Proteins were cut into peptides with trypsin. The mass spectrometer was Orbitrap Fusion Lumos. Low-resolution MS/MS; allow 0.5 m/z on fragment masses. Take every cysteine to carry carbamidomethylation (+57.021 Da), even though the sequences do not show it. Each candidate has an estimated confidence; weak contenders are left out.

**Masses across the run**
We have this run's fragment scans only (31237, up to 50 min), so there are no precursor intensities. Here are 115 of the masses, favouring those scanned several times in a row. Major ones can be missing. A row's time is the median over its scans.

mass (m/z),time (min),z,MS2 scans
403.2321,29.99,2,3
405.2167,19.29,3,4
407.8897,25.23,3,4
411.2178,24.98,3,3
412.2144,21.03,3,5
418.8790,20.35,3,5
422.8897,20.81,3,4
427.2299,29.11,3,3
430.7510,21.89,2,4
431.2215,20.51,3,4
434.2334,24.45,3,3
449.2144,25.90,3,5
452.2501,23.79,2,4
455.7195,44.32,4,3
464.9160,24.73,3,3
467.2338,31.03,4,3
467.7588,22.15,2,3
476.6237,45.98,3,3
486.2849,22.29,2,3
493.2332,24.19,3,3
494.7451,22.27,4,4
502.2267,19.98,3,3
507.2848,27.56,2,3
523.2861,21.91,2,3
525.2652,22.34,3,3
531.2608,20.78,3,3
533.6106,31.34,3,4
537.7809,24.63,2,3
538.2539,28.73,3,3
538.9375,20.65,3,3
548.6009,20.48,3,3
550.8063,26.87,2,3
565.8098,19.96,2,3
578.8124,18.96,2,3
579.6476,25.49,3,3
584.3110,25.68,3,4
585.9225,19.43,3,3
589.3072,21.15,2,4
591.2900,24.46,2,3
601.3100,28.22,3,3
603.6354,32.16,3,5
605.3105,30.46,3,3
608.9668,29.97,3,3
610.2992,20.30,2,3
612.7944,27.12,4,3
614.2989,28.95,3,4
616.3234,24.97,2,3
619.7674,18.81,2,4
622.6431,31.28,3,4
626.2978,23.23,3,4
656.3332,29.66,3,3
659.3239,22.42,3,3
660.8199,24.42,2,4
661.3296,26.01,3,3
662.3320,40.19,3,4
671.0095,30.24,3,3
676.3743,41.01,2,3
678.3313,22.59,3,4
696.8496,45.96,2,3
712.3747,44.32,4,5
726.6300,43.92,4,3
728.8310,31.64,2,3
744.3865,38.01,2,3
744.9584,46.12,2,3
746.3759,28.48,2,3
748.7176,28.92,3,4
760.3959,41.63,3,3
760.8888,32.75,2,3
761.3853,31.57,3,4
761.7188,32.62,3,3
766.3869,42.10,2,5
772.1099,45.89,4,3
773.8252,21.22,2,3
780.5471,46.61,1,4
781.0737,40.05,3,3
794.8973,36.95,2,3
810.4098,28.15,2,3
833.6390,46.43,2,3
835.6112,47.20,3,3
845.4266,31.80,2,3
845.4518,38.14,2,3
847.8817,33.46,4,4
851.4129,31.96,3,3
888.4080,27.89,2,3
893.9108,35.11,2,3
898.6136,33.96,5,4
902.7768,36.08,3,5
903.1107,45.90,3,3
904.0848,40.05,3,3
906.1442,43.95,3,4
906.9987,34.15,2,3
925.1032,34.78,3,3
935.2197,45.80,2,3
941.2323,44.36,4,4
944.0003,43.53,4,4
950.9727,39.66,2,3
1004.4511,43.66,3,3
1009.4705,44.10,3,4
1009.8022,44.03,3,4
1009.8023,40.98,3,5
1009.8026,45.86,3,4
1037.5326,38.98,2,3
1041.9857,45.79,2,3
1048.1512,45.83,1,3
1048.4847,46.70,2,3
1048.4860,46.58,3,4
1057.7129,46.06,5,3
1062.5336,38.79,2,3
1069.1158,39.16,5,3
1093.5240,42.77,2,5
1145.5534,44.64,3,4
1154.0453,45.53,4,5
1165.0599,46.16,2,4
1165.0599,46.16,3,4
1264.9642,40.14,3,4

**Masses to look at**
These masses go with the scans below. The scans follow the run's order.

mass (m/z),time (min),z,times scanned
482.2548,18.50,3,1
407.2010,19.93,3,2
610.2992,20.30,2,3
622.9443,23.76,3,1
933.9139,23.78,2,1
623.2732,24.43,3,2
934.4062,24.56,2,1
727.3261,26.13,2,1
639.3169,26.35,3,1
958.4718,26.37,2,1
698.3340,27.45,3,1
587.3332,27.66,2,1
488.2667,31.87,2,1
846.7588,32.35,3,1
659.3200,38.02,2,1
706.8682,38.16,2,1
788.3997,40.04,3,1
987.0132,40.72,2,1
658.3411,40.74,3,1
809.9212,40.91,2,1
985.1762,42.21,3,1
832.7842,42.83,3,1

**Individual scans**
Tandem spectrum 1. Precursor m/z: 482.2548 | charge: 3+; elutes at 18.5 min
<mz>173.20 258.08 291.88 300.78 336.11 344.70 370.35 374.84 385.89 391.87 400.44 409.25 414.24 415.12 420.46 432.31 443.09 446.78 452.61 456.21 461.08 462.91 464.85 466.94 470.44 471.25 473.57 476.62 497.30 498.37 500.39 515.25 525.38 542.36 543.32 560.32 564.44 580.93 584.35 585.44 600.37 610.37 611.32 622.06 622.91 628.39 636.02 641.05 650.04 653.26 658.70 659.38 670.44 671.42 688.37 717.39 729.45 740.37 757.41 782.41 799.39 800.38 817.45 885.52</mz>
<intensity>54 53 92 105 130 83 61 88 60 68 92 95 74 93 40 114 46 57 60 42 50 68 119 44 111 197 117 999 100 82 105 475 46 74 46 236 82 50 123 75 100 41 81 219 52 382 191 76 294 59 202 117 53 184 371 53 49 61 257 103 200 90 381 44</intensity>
Putative peptide: QRETIEQQREK (confidence 99%)
Labelled peaks: 432.31: y3, 560.32: y4, 688.37: y5, 817.45: y6, 409.25: y6^2+, 580.93: y9^2+, 515.25: b4, 628.39: b5, 757.41: b6, 885.52: b7, 542.36: y4-18, 799.39: y6-18, 497.30: b4-18, 610.37: b5-18, 740.37: b6-17, 344.70: y5^2+ or y8^3+, 650.04: b10^2+ or y10-18^2+, 476.62: parent-18^3+, 800.38: y6-18 M+1

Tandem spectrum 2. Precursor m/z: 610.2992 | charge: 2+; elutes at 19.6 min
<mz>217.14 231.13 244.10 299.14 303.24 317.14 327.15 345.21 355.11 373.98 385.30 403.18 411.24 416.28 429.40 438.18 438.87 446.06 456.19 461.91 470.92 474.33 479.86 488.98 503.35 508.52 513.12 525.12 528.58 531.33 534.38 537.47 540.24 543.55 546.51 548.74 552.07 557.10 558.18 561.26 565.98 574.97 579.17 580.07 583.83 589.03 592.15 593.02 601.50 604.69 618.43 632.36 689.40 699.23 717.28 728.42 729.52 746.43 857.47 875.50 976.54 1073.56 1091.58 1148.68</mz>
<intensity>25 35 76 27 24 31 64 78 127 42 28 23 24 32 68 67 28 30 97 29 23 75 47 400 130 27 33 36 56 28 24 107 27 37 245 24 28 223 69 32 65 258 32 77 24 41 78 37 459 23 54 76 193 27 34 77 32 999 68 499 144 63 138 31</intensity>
Putative peptide: AGDTEGGESLRK (confidence 99%)
Labelled peaks: 303.24: y2, 416.28: y3, 503.35: y4, 632.36: y5, 689.40: y6, 746.43: y7, 875.50: y8, 976.54: y9, 488.98: y9^2+, 1091.58: y10, 546.51: y10^2+, 1148.68: y11, 574.97: y11^2+, 244.10: b3, 345.21: b4, 474.33: b5, 531.33: b6, 717.28: b8, 728.42: y7-18, 857.47: y8-18, 327.15: b4-18, 456.19: b5-18, 513.12: b6-18, 699.23: b8-18, 317.14: a4, 537.47: b11^2+ or y10-18^2+, 601.50: parent-18^2+, 729.52: y7-18 M+1

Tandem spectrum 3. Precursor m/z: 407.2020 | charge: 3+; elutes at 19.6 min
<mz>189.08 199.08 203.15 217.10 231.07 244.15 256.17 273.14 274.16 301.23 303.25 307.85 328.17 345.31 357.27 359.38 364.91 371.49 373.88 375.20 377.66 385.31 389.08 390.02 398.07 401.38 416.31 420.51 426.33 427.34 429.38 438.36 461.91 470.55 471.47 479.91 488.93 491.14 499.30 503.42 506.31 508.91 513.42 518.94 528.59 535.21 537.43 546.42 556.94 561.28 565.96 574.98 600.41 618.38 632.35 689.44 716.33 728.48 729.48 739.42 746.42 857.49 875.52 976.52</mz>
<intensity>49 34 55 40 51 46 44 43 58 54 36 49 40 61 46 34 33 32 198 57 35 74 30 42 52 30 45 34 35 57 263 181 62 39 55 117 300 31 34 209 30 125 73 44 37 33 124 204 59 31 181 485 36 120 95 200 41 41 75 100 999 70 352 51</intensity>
The same neutral mass as scan 2, in a different charge state and at about the same time. Shared peaks include scan 2's y5, y6, y7, y8, y9, y9^2+, y10^2+ and y11^2+.
Putative peptide: AGDTEGGESLRK (confidence 99%)
Labelled peaks: 303.25: y2, 416.31: y3, 503.42: y4, 632.35: y5, 689.44: y6, 746.42: y7, 373.88: y7^2+, 875.52: y8, 438.36: y8^2+, 976.52: y9, 488.93: y9^2+, 546.42: y10^2+, 574.98: y11^2+, 244.15: b3, 728.48: y7-18, 429.38: y8-18^2+, 479.91: y9-18^2+, 565.96: y11-18^2+, 537.43: b11^2+ or y10-18^2+

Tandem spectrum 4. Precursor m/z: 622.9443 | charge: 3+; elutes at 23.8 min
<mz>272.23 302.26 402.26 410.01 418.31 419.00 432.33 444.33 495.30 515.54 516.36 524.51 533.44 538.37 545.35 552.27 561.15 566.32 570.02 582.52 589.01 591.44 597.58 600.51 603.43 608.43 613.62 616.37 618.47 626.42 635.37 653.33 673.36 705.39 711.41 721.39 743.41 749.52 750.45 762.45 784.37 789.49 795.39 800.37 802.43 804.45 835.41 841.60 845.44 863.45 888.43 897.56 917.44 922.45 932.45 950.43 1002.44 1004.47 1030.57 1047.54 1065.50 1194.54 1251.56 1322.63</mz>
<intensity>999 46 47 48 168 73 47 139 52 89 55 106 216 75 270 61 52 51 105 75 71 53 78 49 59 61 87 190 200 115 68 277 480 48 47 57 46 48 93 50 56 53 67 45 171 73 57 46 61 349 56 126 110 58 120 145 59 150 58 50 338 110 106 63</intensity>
Putative peptide: TGNGAHDPLSDEGATGDPR (confidence 99%)
Labelled peaks: 272.23: y2, 444.33: y4, 545.35: y5, 616.37: y6, 673.36: y7, 802.43: y8, 917.44: y9, 1004.47: y10, 538.37: b6, 653.33: b7, 750.45: b8, 863.45: b9, 432.33: b9^2+, 950.43: b10, 1065.50: b11, 533.44: b11^2+, 1194.54: b12, 1251.56: b13, 626.42: b13^2+, 1322.63: b14, 784.37: y8-18, 635.37: b7-18, 845.44: b9-18, 932.45: b10-18, 1047.54: b11-18, 524.51: b11-18^2+

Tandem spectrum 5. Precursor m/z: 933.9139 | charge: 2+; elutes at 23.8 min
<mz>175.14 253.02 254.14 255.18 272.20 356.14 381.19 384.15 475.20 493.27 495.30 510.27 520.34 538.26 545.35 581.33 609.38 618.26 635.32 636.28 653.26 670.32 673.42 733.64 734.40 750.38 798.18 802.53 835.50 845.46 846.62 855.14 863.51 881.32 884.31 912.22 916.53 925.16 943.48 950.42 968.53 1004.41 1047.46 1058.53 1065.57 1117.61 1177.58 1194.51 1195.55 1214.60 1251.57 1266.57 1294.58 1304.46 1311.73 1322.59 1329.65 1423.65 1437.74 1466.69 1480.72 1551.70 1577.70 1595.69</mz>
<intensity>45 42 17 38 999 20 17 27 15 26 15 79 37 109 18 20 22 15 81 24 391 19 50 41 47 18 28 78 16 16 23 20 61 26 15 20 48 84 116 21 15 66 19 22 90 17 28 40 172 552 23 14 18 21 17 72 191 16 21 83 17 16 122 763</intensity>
Same neutral mass as scan 4, in a different charge state and at about the same time. The peaks in common include scan 4's b12, b13, b14, y2, y5, y7, y8 and y10.
Putative peptide: TGNGAHDPLSDEGATGDPR (confidence 99%)
Labelled peaks: 175.14: y1, 272.20: y2, 545.35: y5, 673.42: y7, 802.53: y8, 1004.41: y10, 1214.60: y12, 1329.65: y13, 1466.69: y14, 538.26: b6, 653.26: b7, 750.38: b8, 863.51: b9, 950.42: b10, 1065.57: b11, 1194.51: b12, 1251.57: b13, 1322.59: b14, 1423.65: b15, 1480.72: b16, 1595.69: b17, 384.15: b5-17, 520.34: b6-18, 635.32: b7-18, 845.46: b9-18, 1047.46: b11-18, 1177.58: b12-17, 1304.46: b14-18, 510.27: a6, 1577.70: b17-18 or y16-17, 925.16: parent-18^2+

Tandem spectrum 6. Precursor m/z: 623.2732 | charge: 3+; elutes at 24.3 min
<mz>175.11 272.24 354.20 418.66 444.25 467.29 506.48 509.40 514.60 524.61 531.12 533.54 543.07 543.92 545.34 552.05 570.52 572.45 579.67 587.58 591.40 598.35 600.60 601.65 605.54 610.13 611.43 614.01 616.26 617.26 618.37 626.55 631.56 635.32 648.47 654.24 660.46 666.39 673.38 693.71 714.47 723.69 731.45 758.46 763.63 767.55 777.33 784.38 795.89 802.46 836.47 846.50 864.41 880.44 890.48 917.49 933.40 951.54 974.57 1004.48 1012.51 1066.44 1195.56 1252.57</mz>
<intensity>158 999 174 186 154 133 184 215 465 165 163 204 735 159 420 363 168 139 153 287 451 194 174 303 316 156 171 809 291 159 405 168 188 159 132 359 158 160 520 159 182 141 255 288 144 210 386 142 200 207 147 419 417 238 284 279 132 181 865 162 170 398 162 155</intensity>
Relative to scan 5, this peptide measures about 0.98 Da heavier. The peaks in common include scan 5's y1, y2, y5, y7, y8 and y10.
Putative peptide: TGN(deam)GAHDPLSDEGATGDPR (confidence 85%)
Labelled peaks: 175.11: y1, 272.24: y2, 444.25: y4, 545.34: y5, 616.26: y6, 673.38: y7, 802.46: y8, 917.49: y9, 1004.48: y10, 654.24: b7, 864.41: b9, 951.54: b10, 1066.44: b11, 1195.56: b12, 1252.57: b13, 784.38: y8-18, 933.40: b10-18, 467.29: b10-18^2+, 598.35: b12^2+ or y6-18

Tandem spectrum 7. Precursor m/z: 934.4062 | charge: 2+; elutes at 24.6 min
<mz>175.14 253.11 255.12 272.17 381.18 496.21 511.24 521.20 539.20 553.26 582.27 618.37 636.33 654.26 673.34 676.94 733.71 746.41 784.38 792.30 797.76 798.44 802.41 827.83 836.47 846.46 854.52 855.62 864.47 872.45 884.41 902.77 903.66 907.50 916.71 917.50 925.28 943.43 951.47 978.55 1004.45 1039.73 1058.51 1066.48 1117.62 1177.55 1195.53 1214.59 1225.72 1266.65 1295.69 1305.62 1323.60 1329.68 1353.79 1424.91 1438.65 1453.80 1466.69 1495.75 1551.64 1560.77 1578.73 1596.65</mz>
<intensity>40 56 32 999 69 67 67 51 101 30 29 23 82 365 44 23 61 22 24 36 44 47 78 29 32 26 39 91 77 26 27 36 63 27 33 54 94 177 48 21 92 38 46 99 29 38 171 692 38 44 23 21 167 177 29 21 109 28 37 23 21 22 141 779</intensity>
The same neutral mass as scan 6, at another charge and at about the same time. The peaks in common include scan 6's b11, b12, y1, y2, y7, y8, y9 and y10.
Putative peptide: TGN(deam)GAHDPLSDEGATGDPR (confidence 95%)
Labelled peaks: 175.14: y1, 272.17: y2, 673.34: y7, 802.41: y8, 917.50: y9, 1004.45: y10, 1117.62: y11, 1214.59: y12, 1329.68: y13, 1466.69: y14, 855.62: y17^2+, 539.20: b6, 654.26: b7, 864.47: b9, 951.47: b10, 1066.48: b11, 1195.53: b12, 1323.60: b14, 1596.65: b17, 255.12: y2-17, 784.38: y8-18, 521.20: b6-18, 636.33: b7-18, 1177.55: b12-18, 1305.62: b14-18, 1578.73: b17-18, 511.24: a6, 836.47: a9, 925.28: parent-18^2+

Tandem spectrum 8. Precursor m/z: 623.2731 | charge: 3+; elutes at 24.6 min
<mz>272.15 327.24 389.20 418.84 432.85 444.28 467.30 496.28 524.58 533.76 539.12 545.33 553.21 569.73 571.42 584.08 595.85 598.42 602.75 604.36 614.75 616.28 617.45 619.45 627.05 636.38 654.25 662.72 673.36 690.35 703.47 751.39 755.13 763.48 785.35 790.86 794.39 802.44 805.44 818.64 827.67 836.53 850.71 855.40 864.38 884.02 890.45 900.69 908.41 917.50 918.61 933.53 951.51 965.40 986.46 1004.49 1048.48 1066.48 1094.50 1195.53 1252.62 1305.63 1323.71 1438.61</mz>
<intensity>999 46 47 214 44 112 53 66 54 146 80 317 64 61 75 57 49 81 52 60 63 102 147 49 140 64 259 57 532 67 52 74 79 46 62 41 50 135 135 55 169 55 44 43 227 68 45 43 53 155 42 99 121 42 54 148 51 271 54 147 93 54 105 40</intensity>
Same precursor as scan 6 and at about the same time. Recurring here: that scan's y2, y4, y5, y6, y7, y8, y9 and y10.
Putative peptide: TGN(deam)GAHDPLSDEGATGDPR (confidence 90%)
Labelled peaks: 272.15: y2, 444.28: y4, 545.33: y5, 616.28: y6, 673.36: y7, 802.44: y8, 917.50: y9, 1004.49: y10, 855.40: y17^2+, 884.02: y18^2+, 539.12: b6, 654.25: b7, 751.39: b8, 864.38: b9, 432.85: b9^2+, 951.51: b10, 1066.48: b11, 533.76: b11^2+, 1195.53: b12, 598.42: b12^2+, 1252.62: b13, 627.05: b13^2+, 1323.71: b14, 785.35: y8-17, 986.46: y10-18, 636.38: b7-18, 933.53: b10-18, 467.30: b10-18^2+, 1048.48: b11-18, 1305.63: b14-18, 617.45: parent-18^3+, 918.61: y9 M+1

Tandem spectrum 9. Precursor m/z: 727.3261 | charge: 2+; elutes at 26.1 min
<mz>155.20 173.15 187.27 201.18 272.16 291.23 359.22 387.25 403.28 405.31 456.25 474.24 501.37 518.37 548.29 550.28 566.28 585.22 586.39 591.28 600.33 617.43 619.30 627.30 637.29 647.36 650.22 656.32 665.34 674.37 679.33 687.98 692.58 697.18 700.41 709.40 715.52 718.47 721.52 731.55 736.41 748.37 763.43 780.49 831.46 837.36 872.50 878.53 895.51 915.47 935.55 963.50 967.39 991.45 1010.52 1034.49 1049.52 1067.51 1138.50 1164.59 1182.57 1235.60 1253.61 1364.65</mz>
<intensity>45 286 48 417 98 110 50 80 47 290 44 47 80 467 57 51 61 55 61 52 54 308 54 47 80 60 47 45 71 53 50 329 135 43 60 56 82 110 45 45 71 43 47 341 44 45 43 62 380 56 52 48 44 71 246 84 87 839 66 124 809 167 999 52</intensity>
Putative peptide: AEADGDDYVLNGSK (confidence 99%)
Labelled peaks: 291.23: y3, 405.31: y4, 518.37: y5, 617.43: y6, 780.49: y7, 895.51: y8, 1010.52: y9, 1067.51: y10, 1182.57: y11, 1253.61: y12, 627.30: y12^2+, 201.18: b2, 272.16: b3, 674.37: b7, 837.36: b8, 1049.52: b10, 501.37: y5-17, 600.33: y6-17, 763.43: y7-17, 878.53: y8-17, 1164.59: y11-18, 1235.60: y12-18, 1364.65: y13-18, 656.32: b7-18, 173.15: a2, 359.22: a4, 718.47: parent-18^2+

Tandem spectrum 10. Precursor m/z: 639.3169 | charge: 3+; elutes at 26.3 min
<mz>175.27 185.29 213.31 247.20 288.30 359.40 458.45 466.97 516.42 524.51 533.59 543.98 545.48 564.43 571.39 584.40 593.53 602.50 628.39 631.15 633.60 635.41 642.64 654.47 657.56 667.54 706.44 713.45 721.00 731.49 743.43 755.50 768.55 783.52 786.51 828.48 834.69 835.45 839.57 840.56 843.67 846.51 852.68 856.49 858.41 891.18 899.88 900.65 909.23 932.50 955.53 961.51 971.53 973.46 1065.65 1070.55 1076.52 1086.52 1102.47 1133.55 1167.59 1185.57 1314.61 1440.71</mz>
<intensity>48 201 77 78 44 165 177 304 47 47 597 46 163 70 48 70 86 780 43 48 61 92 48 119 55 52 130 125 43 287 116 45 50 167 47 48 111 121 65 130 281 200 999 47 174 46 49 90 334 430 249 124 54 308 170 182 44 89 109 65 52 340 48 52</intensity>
Putative peptide: VIGRVEEGDDDEGSVAIR (confidence 99%)
Labelled peaks: 175.27: y1, 288.30: y2, 359.40: y3, 458.45: y4, 545.48: y5, 602.50: y6, 731.49: y7, 846.51: y8, 961.51: y9, 1076.52: y10, 1133.55: y11, 852.68: y16^2+, 909.23: y17^2+, 213.31: b2, 654.47: b6, 783.52: b7, 840.56: b8, 955.53: b9, 1070.55: b10, 1185.57: b11, 593.53: b11^2+, 1314.61: b12, 713.45: y7-18, 828.48: y8-18, 843.67: y16-18^2+, 1167.59: b11-18, 1440.71: b14-18, 721.00: b14-18^2+, 185.29: a2, 755.50: a7, 633.60: parent-18^3+

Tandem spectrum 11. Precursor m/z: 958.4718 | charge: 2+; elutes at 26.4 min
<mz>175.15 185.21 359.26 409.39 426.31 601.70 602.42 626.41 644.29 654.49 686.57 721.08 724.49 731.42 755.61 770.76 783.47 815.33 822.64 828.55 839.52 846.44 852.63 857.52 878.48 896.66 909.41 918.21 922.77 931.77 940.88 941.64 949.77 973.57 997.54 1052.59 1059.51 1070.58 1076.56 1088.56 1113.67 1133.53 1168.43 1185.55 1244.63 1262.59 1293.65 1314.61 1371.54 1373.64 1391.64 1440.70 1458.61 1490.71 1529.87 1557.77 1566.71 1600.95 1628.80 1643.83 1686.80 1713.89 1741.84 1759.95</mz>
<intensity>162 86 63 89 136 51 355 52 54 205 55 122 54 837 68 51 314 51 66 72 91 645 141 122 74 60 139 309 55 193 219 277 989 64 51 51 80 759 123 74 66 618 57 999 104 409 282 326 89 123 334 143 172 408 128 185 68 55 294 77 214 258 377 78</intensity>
The same neutral mass as scan 10, at another charge and at about the same time. Recurring here: scan 10's y3, y6, y7, y8, y10, y11, y16^2+ and y17^2+.
Putative peptide: VIGRVEEGDDDEGSVAIR (confidence 99%)
Labelled peaks: 175.15: y1, 359.26: y3, 602.42: y6, 731.42: y7, 846.44: y8, 1076.56: y10, 1133.53: y11, 1262.59: y12, 1391.64: y13, 1490.71: y14, 852.63: y16^2+, 909.41: y17^2+, 426.31: b4, 654.49: b6, 783.47: b7, 1070.58: b10, 1185.55: b11, 1314.61: b12, 1371.54: b13, 686.57: b13^2+, 1458.61: b14, 1557.77: b15, 1628.80: b16, 1741.84: b17, 828.55: y8-18, 1059.51: y10-17, 1244.63: y12-18, 1373.64: y13-18, 1686.80: y16-17, 409.39: b4-17, 822.64: b8-18, 1052.59: b10-18, 1168.43: b11-17, 1440.70: b14-18, 185.21: a2, 626.41: a6, 755.61: a7, 1713.89: a17, 949.77: parent-18^2+

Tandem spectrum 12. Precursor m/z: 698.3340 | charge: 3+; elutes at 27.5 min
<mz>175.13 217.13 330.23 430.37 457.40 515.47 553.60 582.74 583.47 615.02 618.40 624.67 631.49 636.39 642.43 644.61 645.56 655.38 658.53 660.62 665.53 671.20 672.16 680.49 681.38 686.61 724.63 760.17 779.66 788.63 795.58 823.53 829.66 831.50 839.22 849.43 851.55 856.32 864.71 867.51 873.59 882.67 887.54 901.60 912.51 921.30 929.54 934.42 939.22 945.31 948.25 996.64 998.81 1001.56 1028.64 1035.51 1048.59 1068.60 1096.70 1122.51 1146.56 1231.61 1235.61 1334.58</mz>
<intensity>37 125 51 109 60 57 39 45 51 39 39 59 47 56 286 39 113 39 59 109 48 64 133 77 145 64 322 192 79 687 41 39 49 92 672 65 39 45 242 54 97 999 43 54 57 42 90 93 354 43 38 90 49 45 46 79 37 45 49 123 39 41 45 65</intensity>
Putative peptide: TDLSTGAGAAYGDRDPDALAR (confidence 99%)
Labelled peaks: 175.13: y1, 430.37: y4, 642.43: y6, 457.40: y8^2+, 1028.64: y9, 660.62: y12^2+, 724.63: y14^2+, 760.17: y15^2+, 788.63: y16^2+, 839.22: y17^2+, 882.67: y18^2+, 939.22: y19^2+, 996.64: y20^2+, 217.13: b2, 330.23: b3, 1068.60: y10-17, 873.59: y18-18^2+

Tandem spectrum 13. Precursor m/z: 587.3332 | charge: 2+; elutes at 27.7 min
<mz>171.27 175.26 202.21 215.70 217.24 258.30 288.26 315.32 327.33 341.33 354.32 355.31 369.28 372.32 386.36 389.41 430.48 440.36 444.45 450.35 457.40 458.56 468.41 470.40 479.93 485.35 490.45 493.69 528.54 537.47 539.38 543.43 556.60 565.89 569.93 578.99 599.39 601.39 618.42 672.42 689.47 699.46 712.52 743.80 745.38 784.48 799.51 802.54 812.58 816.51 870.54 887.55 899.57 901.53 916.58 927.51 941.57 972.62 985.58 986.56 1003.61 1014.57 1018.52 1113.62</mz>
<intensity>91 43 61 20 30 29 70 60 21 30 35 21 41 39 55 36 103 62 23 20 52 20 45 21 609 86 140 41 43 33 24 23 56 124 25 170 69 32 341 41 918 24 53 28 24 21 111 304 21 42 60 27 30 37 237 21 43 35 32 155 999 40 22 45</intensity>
Putative peptide: AVSNLAQTTLR (confidence 99%)
Labelled peaks: 175.26: y1, 288.26: y2, 389.41: y3, 490.45: y4, 618.42: y5, 689.47: y6, 802.54: y7, 916.58: y8, 1003.61: y9, 171.27: b2, 258.30: b3, 485.35: b5, 601.39: y5-17, 672.42: y6-17, 784.48: y7-18, 899.57: y8-17, 985.58: y9-18, 986.56: y9-17, 354.32: b4-18, 539.38: b6-17

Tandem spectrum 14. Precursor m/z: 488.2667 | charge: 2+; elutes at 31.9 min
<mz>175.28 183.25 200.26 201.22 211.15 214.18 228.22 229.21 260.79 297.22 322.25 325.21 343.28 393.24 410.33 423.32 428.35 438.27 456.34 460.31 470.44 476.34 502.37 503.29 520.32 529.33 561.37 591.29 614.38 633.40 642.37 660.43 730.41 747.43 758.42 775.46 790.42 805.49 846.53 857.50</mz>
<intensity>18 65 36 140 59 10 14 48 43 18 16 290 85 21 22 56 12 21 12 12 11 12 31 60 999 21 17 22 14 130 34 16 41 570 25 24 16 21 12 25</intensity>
Putative peptide: EVNLPTFR (confidence 99%)
Labelled peaks: 322.25: y2, 423.32: y3, 520.32: y4, 260.79: y4^2+, 633.40: y5, 747.43: y6, 229.21: b2, 343.28: b3, 456.34: b4, 502.37: y4-18, 503.29: y4-17, 730.41: y6-17, 211.15: b2-18, 325.21: b3-18, 438.27: b4-18, 201.22: a2

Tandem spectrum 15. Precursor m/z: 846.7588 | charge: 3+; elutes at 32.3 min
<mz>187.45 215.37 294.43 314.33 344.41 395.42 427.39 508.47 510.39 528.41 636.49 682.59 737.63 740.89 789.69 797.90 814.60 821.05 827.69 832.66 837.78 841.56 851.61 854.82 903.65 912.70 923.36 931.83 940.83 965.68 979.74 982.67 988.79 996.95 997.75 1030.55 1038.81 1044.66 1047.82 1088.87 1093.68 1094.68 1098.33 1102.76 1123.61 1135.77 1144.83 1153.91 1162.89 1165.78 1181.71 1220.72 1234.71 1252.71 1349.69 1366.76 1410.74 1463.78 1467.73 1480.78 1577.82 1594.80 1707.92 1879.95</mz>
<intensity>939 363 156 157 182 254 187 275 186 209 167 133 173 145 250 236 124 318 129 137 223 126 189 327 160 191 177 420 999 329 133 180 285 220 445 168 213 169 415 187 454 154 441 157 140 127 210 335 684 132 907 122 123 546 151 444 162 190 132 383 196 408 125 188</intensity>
Putative peptide: TIETTLGDLNNNASENNTKLTFK (confidence 99%)
Labelled peaks: 294.43: y2, 395.42: y3, 508.47: y4, 636.49: y5, 737.63: y6, 851.61: y7, 965.68: y8, 1094.68: y9, 1181.71: y10, 1252.71: y11, 1366.76: y12, 1480.78: y13, 740.89: y13^2+, 1594.80: y14, 797.90: y14^2+, 1707.92: y15, 854.82: y15^2+, 1879.95: y17, 940.83: y17^2+, 996.95: y18^2+, 1047.82: y19^2+, 1098.33: y20^2+, 1162.89: y21^2+, 215.37: b2, 344.41: b3, 1234.71: y11-18, 1463.78: y13-17, 1577.82: y14-17, 1038.81: y19-18^2+, 427.39: b4-18, 528.41: b5-18

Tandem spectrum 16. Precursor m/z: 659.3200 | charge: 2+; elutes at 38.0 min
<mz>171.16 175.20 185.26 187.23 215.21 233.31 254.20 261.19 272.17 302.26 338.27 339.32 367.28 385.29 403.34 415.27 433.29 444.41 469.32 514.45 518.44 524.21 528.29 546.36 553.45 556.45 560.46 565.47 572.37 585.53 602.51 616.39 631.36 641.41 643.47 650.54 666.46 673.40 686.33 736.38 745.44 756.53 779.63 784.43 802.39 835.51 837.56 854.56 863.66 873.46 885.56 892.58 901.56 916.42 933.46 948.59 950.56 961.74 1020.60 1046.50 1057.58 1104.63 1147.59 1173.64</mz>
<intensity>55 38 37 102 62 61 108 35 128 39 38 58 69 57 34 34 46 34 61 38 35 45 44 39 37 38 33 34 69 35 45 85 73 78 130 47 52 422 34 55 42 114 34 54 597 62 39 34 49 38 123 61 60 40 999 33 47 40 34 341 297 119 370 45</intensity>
Putative peptide: GITLMEGFMYR (confidence 99%)
Labelled peaks: 175.20: y1, 338.27: y2, 469.32: y3, 616.39: y4, 673.40: y5, 802.39: y6, 933.46: y7, 1046.50: y8, 1147.59: y9, 171.16: b2, 272.17: b3, 385.29: b4, 784.43: y6-18, 916.42: y7-17, 254.20: b3-18, 367.28: b4-18

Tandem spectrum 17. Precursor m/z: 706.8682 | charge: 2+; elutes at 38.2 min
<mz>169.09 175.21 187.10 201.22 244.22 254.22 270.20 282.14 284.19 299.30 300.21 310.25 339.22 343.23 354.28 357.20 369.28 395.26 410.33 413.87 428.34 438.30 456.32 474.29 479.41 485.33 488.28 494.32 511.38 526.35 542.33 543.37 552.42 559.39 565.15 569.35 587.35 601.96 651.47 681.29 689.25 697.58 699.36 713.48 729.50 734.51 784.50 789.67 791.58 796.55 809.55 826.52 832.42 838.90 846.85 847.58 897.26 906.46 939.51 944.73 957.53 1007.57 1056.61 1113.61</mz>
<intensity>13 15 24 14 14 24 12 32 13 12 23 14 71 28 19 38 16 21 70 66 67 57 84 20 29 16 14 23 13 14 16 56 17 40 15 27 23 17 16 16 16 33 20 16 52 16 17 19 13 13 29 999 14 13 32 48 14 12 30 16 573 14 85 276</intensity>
Putative peptide: EGIGVMPWSPLAR (confidence 99%)
Labelled peaks: 543.37: y5, 729.50: y6, 826.52: y7, 413.87: y7^2+, 957.53: y8, 479.41: y8^2+, 1056.61: y9, 1113.61: y10, 187.10: b2, 300.21: b3, 357.20: b4, 587.35: b6, 809.55: y7-17, 282.14: b3-18, 339.22: b4-18, 569.35: b6-18, 428.34: a5, 559.39: a6, 456.32: b5 or y4

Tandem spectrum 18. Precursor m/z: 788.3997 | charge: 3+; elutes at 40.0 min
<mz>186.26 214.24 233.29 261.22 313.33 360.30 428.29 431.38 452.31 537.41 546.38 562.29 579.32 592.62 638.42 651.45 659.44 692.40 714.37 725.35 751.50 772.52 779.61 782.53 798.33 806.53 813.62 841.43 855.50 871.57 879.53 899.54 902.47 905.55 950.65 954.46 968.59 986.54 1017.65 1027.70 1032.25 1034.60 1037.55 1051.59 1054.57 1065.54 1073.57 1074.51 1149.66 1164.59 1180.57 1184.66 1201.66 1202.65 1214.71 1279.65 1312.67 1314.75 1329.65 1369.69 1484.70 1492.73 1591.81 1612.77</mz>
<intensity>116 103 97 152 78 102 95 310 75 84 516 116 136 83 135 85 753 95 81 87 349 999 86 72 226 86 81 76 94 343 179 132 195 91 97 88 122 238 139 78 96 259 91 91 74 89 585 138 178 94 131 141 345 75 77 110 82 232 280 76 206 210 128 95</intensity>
Putative peptide: NVVDPLIQN(deam)GYDYVIIDAAGGR (confidence 98%)
Labelled peaks: 360.30: y4, 431.38: y5, 546.38: y6, 659.44: y7, 772.52: y8, 871.57: y9, 1034.60: y10, 1149.66: y11, 1312.67: y12, 1369.69: y13, 1484.70: y14, 1612.77: y15, 968.59: y18^2+, 313.33: b3, 428.29: b4, 638.42: b6, 751.50: b7, 879.53: b8, 1051.59: b10, 1214.71: b11, 1329.65: b12, 1492.73: b13, 1591.81: b14, 186.26: a2, 214.24: b2 or y2-18, 782.53: parent-18^3+

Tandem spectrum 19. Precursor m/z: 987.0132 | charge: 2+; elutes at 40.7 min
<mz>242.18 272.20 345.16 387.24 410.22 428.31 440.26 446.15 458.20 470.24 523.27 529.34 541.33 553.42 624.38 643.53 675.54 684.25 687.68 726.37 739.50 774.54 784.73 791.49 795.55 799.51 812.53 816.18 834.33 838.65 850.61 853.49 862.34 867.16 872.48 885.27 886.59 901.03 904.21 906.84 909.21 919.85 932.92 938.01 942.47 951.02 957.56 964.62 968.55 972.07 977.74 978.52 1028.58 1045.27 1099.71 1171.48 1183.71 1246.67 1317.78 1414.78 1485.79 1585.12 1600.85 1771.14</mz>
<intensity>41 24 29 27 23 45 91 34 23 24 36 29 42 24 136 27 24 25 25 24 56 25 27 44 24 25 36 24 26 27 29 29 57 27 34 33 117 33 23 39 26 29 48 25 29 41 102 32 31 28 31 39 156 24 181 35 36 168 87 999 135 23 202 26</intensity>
Putative peptide: TTGIDAPAFAAAFDALPAPR (confidence 99%)
Labelled peaks: 272.20: y2, 440.26: y4, 553.42: y5, 624.38: y6, 739.50: y7, 886.59: y8, 957.56: y9, 1028.58: y10, 1099.71: y11, 1246.67: y12, 1317.78: y13, 1414.78: y14, 1485.79: y15, 1600.85: y16, 242.18: b3-18, 470.24: b5-18, 541.33: b6-18, 345.16: a4

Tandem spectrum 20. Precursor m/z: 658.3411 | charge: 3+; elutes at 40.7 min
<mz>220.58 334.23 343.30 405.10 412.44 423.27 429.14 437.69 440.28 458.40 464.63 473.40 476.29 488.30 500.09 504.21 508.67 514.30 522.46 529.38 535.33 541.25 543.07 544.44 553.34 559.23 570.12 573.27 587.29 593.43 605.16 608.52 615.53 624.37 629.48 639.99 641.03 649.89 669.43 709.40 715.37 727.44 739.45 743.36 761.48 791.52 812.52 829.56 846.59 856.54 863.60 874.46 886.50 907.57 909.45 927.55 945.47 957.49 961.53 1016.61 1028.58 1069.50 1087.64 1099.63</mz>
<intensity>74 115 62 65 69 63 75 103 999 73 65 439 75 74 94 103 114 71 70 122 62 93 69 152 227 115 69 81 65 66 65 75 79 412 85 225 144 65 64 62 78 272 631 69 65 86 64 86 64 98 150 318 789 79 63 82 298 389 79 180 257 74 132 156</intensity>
Same neutral mass as scan 19, in a different charge state and at about the same time. Recurring here: scan 19's y4, y5, y6, y7, y8, y9, y10 and y11.
Putative peptide: TTGIDAPAFAAAFDALPAPR (confidence 99%)
Labelled peaks: 343.30: y3, 440.28: y4, 553.34: y5, 624.37: y6, 739.45: y7, 886.50: y8, 957.49: y9, 1028.58: y10, 1099.63: y11, 743.36: y15^2+, 488.30: b5, 559.23: b6, 727.44: b8, 874.46: b9, 945.47: b10, 473.40: b10^2+, 1016.61: b11, 508.67: b11^2+, 1087.64: b12, 544.44: b12^2+, 423.27: y4-17, 541.25: b6-18, 709.40: b8-18, 927.55: y19-18^2+ or b10-18

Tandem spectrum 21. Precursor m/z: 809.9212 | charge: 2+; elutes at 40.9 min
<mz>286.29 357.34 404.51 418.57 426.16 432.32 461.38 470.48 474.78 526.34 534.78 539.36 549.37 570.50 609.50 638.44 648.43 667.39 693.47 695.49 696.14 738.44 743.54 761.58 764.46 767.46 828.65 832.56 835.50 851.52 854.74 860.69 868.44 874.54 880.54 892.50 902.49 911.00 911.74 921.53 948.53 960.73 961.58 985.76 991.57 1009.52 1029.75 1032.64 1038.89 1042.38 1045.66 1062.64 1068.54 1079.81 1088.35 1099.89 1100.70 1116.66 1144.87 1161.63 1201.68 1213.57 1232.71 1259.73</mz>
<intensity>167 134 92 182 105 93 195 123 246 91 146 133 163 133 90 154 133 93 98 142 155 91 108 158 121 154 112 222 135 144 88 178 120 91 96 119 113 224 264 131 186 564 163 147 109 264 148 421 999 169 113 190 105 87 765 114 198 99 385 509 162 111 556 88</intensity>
Putative peptide: unidentified

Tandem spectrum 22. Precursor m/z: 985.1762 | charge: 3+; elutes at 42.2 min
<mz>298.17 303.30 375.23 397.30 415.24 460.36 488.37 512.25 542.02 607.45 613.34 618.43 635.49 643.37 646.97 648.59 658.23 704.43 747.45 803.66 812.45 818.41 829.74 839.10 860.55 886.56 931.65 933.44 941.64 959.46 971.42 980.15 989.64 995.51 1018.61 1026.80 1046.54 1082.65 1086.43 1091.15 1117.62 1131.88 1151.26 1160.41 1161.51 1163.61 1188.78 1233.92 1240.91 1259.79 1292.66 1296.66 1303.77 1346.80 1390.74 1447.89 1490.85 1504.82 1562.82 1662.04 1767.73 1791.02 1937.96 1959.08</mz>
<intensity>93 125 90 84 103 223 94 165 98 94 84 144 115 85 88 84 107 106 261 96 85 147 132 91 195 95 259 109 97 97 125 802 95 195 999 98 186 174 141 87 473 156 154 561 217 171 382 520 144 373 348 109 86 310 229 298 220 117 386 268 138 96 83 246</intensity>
Putative peptide: FGLGLFGSSEPAEVDTSAAVSAIETTIRK (confidence 99%)
Labelled peaks: 303.30: y2, 618.43: y5, 747.45: y6, 860.55: y7, 1018.61: y9, 1117.62: y10, 1188.78: y11, 1259.79: y12, 1346.80: y13, 1447.89: y14, 1562.82: y15, 1662.04: y16, 1791.02: y17, 1959.08: y19, 980.15: y19^2+, 1131.88: y22^2+, 1160.41: y23^2+, 1233.92: y24^2+, 375.23: b4, 488.37: b5, 635.49: b6, 995.51: b10, 1163.61: b12, 1292.66: b13, 646.97: b13^2+, 1151.26: y23-18^2+, 839.10: b17-18^2+, 959.46: b20-18^2+, 460.36: a5, 931.65: y8 or y18^2+

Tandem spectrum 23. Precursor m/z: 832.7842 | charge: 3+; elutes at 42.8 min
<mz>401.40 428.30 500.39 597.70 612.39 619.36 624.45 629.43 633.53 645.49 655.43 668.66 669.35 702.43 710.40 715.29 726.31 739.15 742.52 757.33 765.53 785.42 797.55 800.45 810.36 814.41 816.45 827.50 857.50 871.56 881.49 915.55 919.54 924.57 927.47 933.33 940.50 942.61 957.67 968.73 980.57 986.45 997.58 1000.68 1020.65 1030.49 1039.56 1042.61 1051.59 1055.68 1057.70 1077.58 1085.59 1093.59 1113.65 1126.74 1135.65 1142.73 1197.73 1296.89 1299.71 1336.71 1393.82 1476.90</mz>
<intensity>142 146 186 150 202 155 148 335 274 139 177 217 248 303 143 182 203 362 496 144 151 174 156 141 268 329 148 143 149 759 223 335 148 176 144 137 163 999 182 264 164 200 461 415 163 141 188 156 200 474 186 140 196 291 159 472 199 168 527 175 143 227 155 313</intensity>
Putative peptide: no confident match

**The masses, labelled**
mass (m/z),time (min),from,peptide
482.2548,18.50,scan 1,QRETIEQQREK
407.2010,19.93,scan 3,AGDTEGGESLRK
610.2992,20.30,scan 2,AGDTEGGESLRK
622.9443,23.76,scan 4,TGNGAHDPLSDEGATGDPR
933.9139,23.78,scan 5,TGNGAHDPLSDEGATGDPR
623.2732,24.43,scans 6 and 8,TGN(deam)GAHDPLSDEGATGDPR
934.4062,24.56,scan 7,TGN(deam)GAHDPLSDEGATGDPR
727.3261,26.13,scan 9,AEADGDDYVLNGSK
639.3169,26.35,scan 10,VIGRVEEGDDDEGSVAIR
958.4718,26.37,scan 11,VIGRVEEGDDDEGSVAIR
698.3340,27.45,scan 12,TDLSTGAGAAYGDRDPDALAR
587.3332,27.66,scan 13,AVSNLAQTTLR
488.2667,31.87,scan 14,EVNLPTFR
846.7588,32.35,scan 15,TIETTLGDLNNNASENNTKLTFK
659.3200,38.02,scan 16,GITLMEGFMYR
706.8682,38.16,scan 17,EGIGVMPWSPLAR
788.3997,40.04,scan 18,NVVDPLIQN(deam)GYDYVIIDAAGGR
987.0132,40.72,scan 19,TTGIDAPAFAAAFDALPAPR
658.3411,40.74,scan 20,TTGIDAPAFAAAFDALPAPR
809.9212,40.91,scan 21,unassigned
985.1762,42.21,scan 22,FGLGLFGSSEPAEVDTSAAVSAIETTIRK
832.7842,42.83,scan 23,unassigned